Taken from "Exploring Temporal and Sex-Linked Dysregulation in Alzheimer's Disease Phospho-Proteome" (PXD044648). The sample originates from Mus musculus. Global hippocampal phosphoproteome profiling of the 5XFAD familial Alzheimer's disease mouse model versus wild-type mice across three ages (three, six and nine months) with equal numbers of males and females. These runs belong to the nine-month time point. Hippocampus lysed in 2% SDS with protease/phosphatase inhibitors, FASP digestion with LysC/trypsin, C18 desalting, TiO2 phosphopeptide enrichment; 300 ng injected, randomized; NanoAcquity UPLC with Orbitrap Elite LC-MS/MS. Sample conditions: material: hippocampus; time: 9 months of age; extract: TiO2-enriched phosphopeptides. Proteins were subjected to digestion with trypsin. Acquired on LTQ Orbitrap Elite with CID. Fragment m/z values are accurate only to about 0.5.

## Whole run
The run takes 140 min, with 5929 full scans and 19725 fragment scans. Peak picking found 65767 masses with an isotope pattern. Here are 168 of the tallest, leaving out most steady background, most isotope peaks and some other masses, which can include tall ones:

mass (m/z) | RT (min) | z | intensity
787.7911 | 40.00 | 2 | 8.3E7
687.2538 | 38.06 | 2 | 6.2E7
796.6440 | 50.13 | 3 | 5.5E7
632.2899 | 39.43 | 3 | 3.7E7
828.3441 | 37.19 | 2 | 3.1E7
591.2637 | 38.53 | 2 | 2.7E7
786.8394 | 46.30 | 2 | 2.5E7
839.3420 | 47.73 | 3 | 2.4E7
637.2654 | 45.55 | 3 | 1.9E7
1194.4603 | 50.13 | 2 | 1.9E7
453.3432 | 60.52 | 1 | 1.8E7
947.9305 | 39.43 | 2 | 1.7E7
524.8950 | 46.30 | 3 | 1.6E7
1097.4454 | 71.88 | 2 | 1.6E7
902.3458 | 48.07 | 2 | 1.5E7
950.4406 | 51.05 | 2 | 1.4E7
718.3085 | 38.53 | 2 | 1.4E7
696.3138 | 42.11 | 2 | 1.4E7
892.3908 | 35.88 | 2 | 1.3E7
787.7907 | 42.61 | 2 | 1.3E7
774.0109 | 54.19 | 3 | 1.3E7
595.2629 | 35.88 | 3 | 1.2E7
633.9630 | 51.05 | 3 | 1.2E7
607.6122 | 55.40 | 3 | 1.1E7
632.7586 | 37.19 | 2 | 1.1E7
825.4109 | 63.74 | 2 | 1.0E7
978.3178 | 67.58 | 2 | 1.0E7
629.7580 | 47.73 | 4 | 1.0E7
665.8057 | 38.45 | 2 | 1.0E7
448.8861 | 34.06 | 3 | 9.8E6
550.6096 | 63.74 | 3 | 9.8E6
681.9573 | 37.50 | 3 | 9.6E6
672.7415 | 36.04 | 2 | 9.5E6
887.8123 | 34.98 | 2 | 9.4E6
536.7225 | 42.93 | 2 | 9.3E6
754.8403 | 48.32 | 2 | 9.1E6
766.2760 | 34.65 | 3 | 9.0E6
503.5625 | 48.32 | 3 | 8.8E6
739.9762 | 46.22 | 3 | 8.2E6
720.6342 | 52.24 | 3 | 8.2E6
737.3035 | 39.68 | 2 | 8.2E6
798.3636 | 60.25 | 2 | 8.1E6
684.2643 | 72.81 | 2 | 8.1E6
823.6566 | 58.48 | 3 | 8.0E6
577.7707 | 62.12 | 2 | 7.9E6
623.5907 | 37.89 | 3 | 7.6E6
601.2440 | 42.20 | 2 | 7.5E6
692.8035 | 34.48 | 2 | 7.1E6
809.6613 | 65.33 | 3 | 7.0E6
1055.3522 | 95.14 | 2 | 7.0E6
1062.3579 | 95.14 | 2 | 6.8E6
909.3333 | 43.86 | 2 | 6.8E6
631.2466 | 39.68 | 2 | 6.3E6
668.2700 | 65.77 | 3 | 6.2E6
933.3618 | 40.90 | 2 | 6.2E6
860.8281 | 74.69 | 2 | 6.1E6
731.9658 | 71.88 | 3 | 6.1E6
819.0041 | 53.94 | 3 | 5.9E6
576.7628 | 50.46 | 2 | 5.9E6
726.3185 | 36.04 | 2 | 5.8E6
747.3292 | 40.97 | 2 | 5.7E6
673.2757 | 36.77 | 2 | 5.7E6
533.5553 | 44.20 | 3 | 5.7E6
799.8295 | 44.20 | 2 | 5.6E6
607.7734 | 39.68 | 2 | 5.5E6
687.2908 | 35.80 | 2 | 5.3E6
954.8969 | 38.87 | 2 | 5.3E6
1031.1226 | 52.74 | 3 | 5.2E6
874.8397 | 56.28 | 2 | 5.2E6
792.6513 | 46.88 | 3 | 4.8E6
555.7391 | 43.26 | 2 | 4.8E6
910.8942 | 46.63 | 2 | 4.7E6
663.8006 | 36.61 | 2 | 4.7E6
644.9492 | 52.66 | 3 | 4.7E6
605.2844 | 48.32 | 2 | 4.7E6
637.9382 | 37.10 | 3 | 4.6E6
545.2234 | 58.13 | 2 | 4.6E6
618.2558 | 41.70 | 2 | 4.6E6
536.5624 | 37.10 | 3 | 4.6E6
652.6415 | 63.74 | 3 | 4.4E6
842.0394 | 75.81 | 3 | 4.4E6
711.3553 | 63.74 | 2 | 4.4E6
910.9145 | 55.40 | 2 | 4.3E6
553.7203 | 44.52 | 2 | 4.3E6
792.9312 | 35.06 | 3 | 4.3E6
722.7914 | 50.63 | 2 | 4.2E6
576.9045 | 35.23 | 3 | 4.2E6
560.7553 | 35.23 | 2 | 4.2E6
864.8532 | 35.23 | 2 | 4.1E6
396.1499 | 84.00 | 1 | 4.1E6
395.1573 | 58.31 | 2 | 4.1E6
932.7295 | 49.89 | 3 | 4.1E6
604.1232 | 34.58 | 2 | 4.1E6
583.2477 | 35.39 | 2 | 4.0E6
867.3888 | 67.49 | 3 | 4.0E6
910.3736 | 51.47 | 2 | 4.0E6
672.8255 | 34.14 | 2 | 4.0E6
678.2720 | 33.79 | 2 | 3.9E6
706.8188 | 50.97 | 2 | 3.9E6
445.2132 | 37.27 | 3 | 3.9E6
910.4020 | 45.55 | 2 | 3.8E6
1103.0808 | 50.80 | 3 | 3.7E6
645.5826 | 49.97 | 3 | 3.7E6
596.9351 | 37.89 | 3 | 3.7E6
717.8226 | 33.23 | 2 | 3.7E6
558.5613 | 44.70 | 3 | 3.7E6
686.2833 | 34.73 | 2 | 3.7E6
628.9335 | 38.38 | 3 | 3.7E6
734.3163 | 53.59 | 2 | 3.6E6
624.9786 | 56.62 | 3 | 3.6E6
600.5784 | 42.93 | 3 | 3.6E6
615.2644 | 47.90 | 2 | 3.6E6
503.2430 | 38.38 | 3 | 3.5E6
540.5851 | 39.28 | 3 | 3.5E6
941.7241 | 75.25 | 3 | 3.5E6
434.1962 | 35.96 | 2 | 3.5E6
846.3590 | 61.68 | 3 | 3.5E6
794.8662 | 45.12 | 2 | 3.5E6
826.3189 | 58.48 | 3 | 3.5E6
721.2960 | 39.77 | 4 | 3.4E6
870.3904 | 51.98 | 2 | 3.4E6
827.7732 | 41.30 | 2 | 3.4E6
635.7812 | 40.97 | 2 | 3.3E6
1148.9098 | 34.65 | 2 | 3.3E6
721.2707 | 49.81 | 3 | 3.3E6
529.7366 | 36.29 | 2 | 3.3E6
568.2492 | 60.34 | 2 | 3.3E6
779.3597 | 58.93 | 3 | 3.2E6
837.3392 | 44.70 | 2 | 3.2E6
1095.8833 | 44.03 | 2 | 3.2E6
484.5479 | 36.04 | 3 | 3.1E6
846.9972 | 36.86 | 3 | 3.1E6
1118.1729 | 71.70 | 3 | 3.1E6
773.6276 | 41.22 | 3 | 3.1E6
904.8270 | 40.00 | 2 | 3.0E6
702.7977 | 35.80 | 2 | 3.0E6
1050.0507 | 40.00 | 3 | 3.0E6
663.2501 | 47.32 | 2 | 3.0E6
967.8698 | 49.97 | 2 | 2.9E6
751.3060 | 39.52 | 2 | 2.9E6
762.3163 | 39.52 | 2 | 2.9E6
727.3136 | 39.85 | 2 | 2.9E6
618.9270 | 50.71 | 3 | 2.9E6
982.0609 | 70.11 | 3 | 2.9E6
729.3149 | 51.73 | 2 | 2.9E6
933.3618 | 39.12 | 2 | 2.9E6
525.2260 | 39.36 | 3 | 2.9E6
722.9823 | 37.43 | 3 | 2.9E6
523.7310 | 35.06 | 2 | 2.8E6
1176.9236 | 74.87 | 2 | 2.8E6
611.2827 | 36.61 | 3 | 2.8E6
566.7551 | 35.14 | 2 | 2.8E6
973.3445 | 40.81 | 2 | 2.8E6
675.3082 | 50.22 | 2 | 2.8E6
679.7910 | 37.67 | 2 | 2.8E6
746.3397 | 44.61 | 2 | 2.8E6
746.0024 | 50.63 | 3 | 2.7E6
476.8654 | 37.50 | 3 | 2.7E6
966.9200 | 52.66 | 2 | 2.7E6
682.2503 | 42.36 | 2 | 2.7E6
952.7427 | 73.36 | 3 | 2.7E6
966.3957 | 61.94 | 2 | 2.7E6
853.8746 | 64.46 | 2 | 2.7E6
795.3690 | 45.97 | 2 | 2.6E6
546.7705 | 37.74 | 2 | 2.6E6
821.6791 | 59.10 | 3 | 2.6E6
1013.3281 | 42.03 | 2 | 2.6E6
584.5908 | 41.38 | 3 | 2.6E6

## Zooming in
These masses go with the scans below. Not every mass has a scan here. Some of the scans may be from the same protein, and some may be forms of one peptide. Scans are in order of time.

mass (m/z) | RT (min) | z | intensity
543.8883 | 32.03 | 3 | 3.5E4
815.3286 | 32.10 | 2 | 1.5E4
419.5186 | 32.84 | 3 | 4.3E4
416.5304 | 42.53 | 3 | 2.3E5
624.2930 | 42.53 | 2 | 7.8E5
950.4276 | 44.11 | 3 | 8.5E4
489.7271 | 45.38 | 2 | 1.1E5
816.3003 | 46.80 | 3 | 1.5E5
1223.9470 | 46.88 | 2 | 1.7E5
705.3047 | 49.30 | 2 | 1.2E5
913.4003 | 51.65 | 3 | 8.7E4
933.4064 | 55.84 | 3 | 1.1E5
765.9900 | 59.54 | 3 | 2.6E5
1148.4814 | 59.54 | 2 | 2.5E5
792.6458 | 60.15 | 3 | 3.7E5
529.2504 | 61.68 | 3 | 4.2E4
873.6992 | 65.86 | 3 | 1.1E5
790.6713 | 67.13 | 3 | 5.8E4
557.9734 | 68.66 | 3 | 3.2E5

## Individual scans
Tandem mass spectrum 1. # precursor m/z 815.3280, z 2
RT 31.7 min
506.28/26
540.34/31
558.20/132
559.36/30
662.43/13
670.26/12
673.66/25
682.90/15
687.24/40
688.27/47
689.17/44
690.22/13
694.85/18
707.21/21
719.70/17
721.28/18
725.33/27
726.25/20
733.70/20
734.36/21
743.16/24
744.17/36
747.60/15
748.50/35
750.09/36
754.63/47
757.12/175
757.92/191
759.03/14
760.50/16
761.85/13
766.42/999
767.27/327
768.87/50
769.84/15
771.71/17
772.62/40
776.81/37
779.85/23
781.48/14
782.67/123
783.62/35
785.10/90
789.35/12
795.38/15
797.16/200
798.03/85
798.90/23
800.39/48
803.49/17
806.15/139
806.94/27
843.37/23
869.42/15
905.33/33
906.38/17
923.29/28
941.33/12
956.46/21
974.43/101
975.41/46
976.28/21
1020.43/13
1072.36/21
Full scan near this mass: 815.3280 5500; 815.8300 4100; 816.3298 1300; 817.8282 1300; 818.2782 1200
Fragment ions: prec-H3PO4++ at 766.42, prec-H2O++ at 806.15, y5 at 558.20, b10-H3PO4 at 974.43, b10-H3PO4 isotope at 975.41, b9 at 905.33, y5 isotope at 559.36, y8-H2O at 923.29, y6 at 725.33, y8-H3PO4 at 843.37, b10 at 1072.36, y6-H2O at 707.21, b9 isotope at 906.38
Leading candidate: SSGGREDSES[Phospho]PGTQR, probability 0.90
Protein: Jupiter microtubule associated homolog 1 (Jpt1, P97825)

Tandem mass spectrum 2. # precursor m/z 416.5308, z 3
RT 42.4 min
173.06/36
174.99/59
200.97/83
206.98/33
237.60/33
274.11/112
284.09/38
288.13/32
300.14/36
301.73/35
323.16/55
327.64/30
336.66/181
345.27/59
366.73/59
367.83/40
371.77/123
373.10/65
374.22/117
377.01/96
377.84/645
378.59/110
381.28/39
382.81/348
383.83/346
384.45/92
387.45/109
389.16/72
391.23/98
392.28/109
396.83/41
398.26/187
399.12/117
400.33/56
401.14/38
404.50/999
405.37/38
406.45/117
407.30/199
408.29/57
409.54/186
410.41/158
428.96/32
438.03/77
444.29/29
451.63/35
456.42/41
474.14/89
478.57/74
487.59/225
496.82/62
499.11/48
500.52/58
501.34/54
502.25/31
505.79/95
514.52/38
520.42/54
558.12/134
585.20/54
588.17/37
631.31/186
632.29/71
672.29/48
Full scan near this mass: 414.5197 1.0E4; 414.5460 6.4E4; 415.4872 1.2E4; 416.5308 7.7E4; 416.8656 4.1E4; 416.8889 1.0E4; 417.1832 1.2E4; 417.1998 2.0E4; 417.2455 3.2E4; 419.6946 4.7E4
Fragment ions: b8++ at 487.59, b3 at 407.30, y6-H3PO4++ at 336.66, y2 at 274.11, b6-H2O++ at 378.59, b6++ at 387.45, y4 at 474.14, y3 at 373.10, y1 at 174.99, b3 isotope at 408.29, y6-H3PO4 at 672.29
Leading candidate: RSYAS[Phospho]ETVVR, probability 0.98
Protein: Glial fibrillary acidic protein (Gfap, P03995)

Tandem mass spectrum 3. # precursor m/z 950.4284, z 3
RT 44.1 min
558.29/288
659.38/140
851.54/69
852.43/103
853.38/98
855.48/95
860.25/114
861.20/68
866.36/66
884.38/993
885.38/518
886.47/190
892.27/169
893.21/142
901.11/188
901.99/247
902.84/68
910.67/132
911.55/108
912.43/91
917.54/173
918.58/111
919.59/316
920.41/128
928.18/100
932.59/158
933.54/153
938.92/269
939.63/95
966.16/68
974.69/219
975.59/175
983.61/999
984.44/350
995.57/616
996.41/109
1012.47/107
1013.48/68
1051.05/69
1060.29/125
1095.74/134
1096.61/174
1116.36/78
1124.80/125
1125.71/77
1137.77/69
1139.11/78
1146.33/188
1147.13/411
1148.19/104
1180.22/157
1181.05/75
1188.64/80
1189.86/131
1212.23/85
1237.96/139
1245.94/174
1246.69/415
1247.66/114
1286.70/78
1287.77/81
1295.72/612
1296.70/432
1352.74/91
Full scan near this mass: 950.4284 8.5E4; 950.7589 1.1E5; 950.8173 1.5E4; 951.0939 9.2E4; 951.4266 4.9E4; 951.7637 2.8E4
Fragment ions: b16++ at 983.61, y8 at 884.38, y17++ at 995.57, y22++ at 1295.72, y8 isotope at 885.38, b15++ at 919.59, y5 at 558.29, y21++ at 1245.94, y6 at 659.38, y19++ at 1124.80, y18++ at 1060.29, b7 at 860.25, y9 at 1012.47, b14++ at 855.48, y20++ at 1188.64, y18-H2O++ at 1051.05, y9 isotope at 1013.48, b7 isotope at 861.20, y8-H2O at 866.36
Leading candidate: MQVDQEEPHTEEQQQQPQTPAENK, probability 0.90
Protein: Heat shock 70 kDa protein 4 (Hspa4, Q61316)

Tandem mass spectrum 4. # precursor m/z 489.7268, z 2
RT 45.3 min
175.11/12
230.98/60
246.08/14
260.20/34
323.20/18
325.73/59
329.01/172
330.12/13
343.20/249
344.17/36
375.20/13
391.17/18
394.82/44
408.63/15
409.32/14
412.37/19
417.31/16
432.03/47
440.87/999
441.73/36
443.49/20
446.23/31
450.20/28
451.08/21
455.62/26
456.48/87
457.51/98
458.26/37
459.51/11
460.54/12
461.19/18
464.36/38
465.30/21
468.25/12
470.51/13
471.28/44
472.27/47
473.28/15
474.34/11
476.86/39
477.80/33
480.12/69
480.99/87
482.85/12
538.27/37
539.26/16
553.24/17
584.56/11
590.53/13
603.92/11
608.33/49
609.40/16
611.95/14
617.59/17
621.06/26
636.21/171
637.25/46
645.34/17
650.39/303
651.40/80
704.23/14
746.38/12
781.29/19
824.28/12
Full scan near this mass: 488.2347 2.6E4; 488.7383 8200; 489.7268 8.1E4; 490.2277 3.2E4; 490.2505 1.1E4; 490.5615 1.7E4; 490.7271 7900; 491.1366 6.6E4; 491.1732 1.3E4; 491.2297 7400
Fragment ions: prec-H3PO4++ at 440.87, y6 at 650.39, y3 at 343.20, b2 at 329.01, b5 at 636.21, y4 at 456.48, prec-H2O++ at 480.99, y6 isotope at 651.40, b2-H3PO4 at 230.98, y6++ at 325.73, a5 at 608.33, b5 isotope at 637.25, b5-H3PO4 at 538.27, b5-H3PO4 isotope at 539.26
Leading candidate: M[Oxidation]T[Phospho]PPLPAR, probability 0.99
Protein: Glial fibrillary acidic protein (Gfap, P03995)

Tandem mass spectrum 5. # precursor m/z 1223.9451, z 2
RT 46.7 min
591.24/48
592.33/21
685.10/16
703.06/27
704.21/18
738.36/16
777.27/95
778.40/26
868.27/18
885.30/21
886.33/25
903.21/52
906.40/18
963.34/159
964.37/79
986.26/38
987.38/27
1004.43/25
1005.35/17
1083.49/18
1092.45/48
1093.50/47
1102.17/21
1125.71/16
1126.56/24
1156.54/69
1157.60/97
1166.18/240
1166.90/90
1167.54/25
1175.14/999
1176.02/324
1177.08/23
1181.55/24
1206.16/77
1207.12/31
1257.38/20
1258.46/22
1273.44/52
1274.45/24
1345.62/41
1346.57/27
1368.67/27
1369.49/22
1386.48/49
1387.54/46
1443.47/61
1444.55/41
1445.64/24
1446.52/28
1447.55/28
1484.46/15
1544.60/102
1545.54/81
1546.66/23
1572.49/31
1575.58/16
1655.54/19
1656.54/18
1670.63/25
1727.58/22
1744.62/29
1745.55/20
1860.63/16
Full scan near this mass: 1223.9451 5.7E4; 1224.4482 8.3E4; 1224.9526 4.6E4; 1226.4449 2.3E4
Fragment ions: prec-H3PO4++ at 1175.14, y9 at 963.34, y14 at 1544.60, y7 at 777.27, y21++ at 1166.90, y14 isotope at 1545.54, y9 isotope at 964.37, b12-H2O at 1156.54, y11 at 1273.44, b9 at 903.21, y10 at 1092.45, y5 at 591.24, y13-H3PO4 at 1345.62, b10-H2O at 986.26, b16-H3PO4 at 1572.49, y16 at 1744.62, y14-H3PO4 at 1446.52, y14-H3PO4 isotope at 1447.55, y13-H3PO4 isotope at 1346.57, y7 isotope at 778.40, b9-NH3 at 886.33, b10 at 1004.43, b16 at 1670.63, y11 isotope at 1274.45, y5 isotope at 592.33, b9-H2O at 885.30, b13-H3PO4 at 1257.38, y16 isotope at 1745.55, y8 at 906.40, b10 isotope at 1005.35, y15-H3PO4 at 1575.58, b14 at 1484.46
Leading candidate: GGQDDDDAETGLT[Phospho]EGEGEGEEEK, probability 0.98
Protein: Synaptotagmin-2 (Syt2, P46097)

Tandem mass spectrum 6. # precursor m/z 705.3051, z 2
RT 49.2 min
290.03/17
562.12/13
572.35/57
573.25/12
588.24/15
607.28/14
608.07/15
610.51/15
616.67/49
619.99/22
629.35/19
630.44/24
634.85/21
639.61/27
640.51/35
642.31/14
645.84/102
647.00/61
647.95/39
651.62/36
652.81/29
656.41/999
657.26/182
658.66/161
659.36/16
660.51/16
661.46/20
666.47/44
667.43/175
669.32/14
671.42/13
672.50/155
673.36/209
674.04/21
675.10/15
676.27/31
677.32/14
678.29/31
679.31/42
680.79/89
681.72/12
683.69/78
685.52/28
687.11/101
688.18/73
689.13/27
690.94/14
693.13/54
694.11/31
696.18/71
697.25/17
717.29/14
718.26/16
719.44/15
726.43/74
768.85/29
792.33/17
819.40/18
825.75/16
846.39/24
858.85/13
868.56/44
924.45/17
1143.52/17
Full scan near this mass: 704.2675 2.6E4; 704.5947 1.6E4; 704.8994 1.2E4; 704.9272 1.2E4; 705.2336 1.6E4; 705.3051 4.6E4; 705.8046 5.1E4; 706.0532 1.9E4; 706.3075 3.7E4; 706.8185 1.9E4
Fragment ions: prec-H3PO4++ at 656.41, y10++ at 572.35, b6 at 693.13, b6 isotope at 694.11, y7 at 846.39
Leading candidate: VS[Phospho]PEAEEC[Carbamidomethyl]PALK, probability 0.90
Protein: Protein KIBRA (Wwc1, Q5SXA9)

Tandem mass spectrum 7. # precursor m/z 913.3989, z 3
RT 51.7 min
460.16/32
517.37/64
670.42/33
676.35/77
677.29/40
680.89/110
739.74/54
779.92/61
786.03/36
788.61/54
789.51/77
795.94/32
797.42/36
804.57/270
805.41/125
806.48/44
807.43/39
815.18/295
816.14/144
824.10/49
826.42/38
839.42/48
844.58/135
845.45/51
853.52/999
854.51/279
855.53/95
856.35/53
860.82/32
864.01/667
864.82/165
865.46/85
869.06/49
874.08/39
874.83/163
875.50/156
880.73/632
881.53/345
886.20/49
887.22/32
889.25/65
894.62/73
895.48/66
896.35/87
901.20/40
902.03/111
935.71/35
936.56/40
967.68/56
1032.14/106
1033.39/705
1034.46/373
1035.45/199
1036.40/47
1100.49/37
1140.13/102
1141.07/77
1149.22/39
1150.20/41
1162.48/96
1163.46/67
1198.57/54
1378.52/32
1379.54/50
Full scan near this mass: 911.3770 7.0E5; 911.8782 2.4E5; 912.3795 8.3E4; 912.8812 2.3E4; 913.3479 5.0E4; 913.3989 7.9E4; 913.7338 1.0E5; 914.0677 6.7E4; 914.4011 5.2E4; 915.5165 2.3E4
Fragment ions: y9 at 1033.39, prec-H3PO4+++ at 880.73, y9 isotope at 1034.46, b15-H3PO4++ at 804.57, b15-H2O++ at 844.58, b16++ at 902.03, b12++ or y12-H2O++ at 680.89, b18++ at 1032.14, b20++ or y19-H2O++ at 1140.13, y10 at 1162.48, y6 at 676.35, y10 isotope at 1163.46, b17++ at 967.68, y20++ at 1198.57, b14-H3PO4++ at 739.74, y8 at 936.56, y6 isotope at 677.29, b9 at 935.71, b7 at 670.42, y4 at 460.16, y12 at 1378.52
Leading candidate: SAALVEVHKS[Phospho]EESEEPMETDQNAK, probability 0.85; SAALVEVHKSEES[Phospho]EEPMETDQNAK, probability 0.10
The doubt is over which residue is modified.
Protein: Heat shock 70 kDa protein 4 (Hspa4, Q61316)

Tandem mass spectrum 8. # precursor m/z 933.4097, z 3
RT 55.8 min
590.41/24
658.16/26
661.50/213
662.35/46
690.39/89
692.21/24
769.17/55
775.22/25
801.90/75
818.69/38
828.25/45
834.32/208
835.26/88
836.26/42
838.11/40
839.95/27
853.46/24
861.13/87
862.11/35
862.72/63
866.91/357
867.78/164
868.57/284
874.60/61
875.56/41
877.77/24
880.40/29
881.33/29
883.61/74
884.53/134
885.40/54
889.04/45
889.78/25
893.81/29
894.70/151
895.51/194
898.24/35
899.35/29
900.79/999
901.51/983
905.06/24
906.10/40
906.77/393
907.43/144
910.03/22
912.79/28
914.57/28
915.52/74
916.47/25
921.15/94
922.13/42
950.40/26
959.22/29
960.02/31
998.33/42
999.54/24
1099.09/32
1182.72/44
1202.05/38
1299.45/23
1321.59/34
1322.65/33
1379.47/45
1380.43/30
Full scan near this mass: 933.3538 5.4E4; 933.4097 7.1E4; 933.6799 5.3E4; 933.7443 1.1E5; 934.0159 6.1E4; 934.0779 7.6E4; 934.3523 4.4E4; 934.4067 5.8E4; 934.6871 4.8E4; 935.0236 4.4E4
Fragment ions: y9 at 901.51, y24+++ or y17-H3PO4++ at 866.91, y13++ at 661.50, y24-H3PO4+++ or y23+++ at 834.32, y17-NH3++ or y17-H2O++ at 907.43, y9-NH3 at 884.53, b13-H3PO4++ at 690.39, y9-NH3 isotope at 885.40, b13-H3PO4 at 1379.47, y22++ at 1182.72, y16++ at 838.11, y23-H3PO4++ at 1202.05, y13 at 1321.59, y13 isotope at 1322.65, b13-H3PO4 isotope at 1380.43, b8 at 881.33
Leading candidate: AEPHSEDDSRDAS[Phospho]PPEPASPTIGLDK, probability 0.70; AEPHSEDDS[Phospho]RDASPPEPASPTIGLDK, probability 0.15
The doubt is over which residue is modified.
Protein: Sterile alpha motif domain-containing protein 14 (Samd14, Q8K070)

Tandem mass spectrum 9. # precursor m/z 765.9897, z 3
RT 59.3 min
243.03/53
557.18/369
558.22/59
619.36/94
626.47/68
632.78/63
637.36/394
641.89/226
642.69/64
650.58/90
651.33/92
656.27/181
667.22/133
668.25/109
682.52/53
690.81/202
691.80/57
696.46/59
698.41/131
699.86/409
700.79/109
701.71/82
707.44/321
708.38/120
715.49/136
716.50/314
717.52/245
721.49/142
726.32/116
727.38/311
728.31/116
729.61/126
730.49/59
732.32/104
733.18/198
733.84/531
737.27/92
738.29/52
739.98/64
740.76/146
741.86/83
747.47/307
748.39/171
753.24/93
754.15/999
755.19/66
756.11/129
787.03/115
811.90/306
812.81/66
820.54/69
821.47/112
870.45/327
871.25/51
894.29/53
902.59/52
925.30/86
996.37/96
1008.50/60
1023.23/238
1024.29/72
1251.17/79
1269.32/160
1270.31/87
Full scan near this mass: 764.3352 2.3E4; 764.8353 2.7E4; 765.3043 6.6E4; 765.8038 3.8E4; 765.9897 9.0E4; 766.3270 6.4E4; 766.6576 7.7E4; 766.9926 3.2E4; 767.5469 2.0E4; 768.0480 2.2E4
Fragment ions: y12++ at 637.36, y5 at 557.18, b15++ at 870.45, y7 at 727.38, b14-H2O++ at 811.90, b8 at 1023.23, y6 at 656.27, b6-H3PO4 at 667.22, y7 isotope at 728.31, b15-H3PO4++ at 821.47, a6 at 737.27, b8-H3PO4 at 925.30, b8 isotope at 1024.29, y5 isotope at 558.22, b7 at 894.29
Leading candidate: EEPLS[Phospho]EEEPC[Carbamidomethyl]TSTAVPSPEK, probability 0.90
Protein: Nucleolar protein 58 (Nop58, Q6DFW4)

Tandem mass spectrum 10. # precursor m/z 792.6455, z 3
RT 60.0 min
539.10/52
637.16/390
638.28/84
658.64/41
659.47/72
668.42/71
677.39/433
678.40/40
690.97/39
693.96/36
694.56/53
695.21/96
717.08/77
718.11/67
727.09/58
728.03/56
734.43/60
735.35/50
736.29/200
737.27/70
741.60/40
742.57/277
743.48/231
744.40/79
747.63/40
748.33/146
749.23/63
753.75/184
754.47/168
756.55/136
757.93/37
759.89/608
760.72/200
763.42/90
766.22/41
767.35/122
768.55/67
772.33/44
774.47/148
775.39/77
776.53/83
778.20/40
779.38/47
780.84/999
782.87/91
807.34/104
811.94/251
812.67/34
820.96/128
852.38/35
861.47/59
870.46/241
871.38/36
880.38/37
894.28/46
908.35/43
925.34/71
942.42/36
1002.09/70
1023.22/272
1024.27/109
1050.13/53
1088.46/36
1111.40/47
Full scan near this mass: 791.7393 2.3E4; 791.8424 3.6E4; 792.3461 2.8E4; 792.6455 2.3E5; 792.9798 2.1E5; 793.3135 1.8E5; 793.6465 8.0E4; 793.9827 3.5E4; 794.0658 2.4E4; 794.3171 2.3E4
Compared with scan 9, the neutral mass is about 79.97 Da heavier. The peaks in common include scan 9's b7 and b8. Moved by the same mass, divided by the ion's charge: that scan's y5 to 637.16, y6 to 736.29, y7 to 807.34, y12++ to 677.39.
Fragment ions: prec-H3PO4+++ at 759.89, y12++ at 677.39, y5 at 637.16, b8 at 1023.22, b14-H2O++ at 811.94, y6 at 736.29, b14++ at 820.96, b8 isotope at 1024.27, y7 at 807.34, b8-H3PO4 at 925.34, y6 isotope at 737.27, b7 at 894.28, y8 at 908.35
Leading candidate: EEPLS[Phospho]EEEPC[Carbamidomethyl]TSTAVPS[Phospho]PEK, probability 0.90
Protein: Nucleolar protein 58 (Nop58, Q6DFW4)

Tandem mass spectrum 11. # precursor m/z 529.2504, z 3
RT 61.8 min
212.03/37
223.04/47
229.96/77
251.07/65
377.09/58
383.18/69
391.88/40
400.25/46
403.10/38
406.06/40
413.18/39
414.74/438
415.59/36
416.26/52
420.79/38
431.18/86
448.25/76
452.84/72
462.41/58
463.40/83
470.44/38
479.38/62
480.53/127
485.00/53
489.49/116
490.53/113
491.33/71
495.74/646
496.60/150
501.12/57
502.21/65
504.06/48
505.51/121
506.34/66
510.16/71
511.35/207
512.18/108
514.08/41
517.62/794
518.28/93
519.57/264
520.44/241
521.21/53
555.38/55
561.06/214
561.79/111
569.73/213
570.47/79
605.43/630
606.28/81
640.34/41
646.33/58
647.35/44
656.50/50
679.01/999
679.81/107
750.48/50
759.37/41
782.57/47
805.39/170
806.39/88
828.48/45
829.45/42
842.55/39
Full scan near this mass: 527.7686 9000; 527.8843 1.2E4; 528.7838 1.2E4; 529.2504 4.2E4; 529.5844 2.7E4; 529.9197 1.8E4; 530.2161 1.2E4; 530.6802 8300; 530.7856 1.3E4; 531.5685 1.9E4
Fragment ions: y11++ at 679.01, y10++ at 605.43, y3 or b8++ at 431.18, b2 at 229.96, b3 at 377.09, y6++ at 391.88, b2-H2O at 212.03
Leading candidate: DNFAQDLGT[Phospho]LRQK, probability 0.98
Protein: Glial fibrillary acidic protein (Gfap, P03995)

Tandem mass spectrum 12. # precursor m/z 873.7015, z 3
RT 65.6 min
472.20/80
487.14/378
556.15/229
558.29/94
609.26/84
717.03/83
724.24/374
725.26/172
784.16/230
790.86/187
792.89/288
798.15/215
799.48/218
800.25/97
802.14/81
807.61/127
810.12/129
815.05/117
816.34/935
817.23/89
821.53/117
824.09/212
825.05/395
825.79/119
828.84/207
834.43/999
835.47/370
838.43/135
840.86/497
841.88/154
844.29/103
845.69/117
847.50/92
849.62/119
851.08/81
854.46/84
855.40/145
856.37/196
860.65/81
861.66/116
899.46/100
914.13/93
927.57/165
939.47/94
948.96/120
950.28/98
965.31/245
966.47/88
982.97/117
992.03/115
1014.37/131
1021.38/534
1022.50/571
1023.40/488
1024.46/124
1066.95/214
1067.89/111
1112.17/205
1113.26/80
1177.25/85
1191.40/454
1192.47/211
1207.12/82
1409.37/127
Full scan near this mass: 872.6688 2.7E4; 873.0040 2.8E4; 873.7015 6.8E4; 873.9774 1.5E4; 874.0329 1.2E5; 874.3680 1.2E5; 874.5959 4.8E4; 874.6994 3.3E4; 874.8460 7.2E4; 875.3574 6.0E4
Fragment ions: b18-H2O++ at 1022.50, b10 at 1021.38, prec-H3PO4+++ at 840.86, y12 at 1191.40, y6 at 487.14, b7 at 724.24, y10 at 965.31, y9 at 784.16, b5 at 556.15, b19++ at 1066.95, y12 isotope at 1192.47, b7 isotope at 725.26, b9 at 950.28, y7 at 558.29, y10 isotope at 966.47, b23-H2O++ at 1207.12
Leading candidate: LSPEEPAPEAPET[Phospho]PET[Phospho]PEAPGGSAV, probability 0.90
Protein: TSC22 domain family protein 3 (Tsc22d3, Q9Z2S7)

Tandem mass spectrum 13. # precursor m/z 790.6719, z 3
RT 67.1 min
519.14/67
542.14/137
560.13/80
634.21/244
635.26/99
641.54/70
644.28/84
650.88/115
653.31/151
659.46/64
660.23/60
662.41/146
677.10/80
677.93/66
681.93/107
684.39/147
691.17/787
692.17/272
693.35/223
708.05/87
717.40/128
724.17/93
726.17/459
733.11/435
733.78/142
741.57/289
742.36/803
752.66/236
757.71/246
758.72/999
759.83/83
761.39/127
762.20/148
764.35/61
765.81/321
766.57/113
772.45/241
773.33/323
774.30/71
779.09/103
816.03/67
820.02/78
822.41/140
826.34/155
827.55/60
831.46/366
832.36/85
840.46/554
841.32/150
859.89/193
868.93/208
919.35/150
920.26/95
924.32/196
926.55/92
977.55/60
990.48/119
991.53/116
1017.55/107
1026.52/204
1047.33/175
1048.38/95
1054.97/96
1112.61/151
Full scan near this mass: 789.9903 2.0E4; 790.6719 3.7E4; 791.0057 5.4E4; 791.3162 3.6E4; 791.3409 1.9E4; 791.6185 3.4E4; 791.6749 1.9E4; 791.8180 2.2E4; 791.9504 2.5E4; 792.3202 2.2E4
Fragment ions: y7 at 691.17, b15++ at 840.46, b13++ at 726.17, b15-H2O++ at 831.46, y7 isotope at 692.17, y6 at 634.21, b16++ at 868.93, b19++ at 1026.52, y11 at 1047.33, b5 or b11-H2O++ at 653.31, b21++ at 1112.61, y9 at 919.35, b11++ at 662.41, y10 at 990.48, y6 isotope at 635.26, b20++ at 1054.97, y11 isotope at 1048.38, y9 isotope at 920.26, b17++ at 926.55, b13-H3PO4++ at 677.10, b16-H3PO4++ at 820.02, y16++ at 816.03, y5 at 519.14, b19-H3PO4++ at 977.55
Leading candidate: RDS[Phospho]LTSPEDELGAEVGDEAGDK, probability 0.50; RDSLTS[Phospho]PEDELGAEVGDEAGDK, probability 0.35; RDSLT[Phospho]SPEDELGAEVGDEAGDK, probability 0.10
The doubt is over which residue is modified.
Protein: Protein FAM171A2 (Fam171a2, A2A699)

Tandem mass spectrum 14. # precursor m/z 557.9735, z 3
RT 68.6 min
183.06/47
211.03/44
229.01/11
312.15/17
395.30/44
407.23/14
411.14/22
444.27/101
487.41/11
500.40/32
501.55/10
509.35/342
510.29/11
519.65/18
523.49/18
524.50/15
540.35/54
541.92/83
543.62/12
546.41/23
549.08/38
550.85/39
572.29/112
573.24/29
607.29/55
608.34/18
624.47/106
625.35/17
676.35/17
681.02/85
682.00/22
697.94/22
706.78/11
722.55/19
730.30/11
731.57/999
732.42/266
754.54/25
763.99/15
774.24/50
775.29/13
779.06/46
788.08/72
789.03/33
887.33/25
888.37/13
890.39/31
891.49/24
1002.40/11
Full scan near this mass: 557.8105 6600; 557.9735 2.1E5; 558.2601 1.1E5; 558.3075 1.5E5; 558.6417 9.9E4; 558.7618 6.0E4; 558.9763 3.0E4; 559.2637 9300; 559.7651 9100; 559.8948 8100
Fragment ions: nothing assigned
Leading candidate: unassigned

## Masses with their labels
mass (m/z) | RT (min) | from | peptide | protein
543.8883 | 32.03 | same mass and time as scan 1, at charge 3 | SSGGREDSES[Phospho]PGTQR | Jpt1
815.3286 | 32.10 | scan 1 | SSGGREDSES[Phospho]PGTQR | Jpt1
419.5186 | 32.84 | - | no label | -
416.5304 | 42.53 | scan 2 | RSYAS[Phospho]ETVVR | Gfap
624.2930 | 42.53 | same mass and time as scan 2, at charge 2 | RSYAS[Phospho]ETVVR | Gfap
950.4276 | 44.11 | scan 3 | MQVDQEEPHTEEQQQQPQTPAENK | Hspa4
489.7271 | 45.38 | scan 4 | M[Oxidation]T[Phospho]PPLPAR | Gfap
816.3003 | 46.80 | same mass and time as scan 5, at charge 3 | GGQDDDDAETGLT[Phospho]EGEGEGEEEK | Syt2
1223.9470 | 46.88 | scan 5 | GGQDDDDAETGLT[Phospho]EGEGEGEEEK | Syt2
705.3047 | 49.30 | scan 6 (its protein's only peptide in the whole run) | VS[Phospho]PEAEEC[Carbamidomethyl]PALK | Wwc1 (rests on one peptide)
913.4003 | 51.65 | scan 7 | SAALVEVHKS[Phospho]EESEEPMETDQNAK (site uncertain) | Hspa4
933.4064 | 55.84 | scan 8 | AEPHSEDDSRDAS[Phospho]PPEPASPTIGLDK (site uncertain) | Samd14
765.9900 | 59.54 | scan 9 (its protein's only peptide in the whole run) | EEPLS[Phospho]EEEPC[Carbamidomethyl]TSTAVPSPEK | Nop58 (rests on one peptide)
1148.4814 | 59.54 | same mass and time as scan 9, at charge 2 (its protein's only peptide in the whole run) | EEPLS[Phospho]EEEPC[Carbamidomethyl]TSTAVPSPEK | Nop58 (rests on one peptide)
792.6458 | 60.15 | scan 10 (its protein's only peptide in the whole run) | EEPLS[Phospho]EEEPC[Carbamidomethyl]TSTAVPS[Phospho]PEK | Nop58 (rests on one peptide)
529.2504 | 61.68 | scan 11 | DNFAQDLGT[Phospho]LRQK | Gfap
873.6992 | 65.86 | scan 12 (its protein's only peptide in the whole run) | LSPEEPAPEAPET[Phospho]PET[Phospho]PEAPGGSAV | Tsc22d3 (rests on one peptide)
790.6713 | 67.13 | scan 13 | RDS[Phospho]LTSPEDELGAEVGDEAGDK (site uncertain) | Fam171a2
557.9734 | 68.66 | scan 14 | no label | -

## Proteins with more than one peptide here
- Scans 2, 4 and 11: 3 peptides of Glial fibrillary acidic protein (Gfap, P03995). These scans cover residues 11-20, 39-46 and 139-151 of its 430 residues.
- Scans 3 and 7: 2 peptides of Heat shock 70 kDa protein 4 (Hspa4, Q61316). These scans cover residues 494-517 and 522-545 of its 841 residues.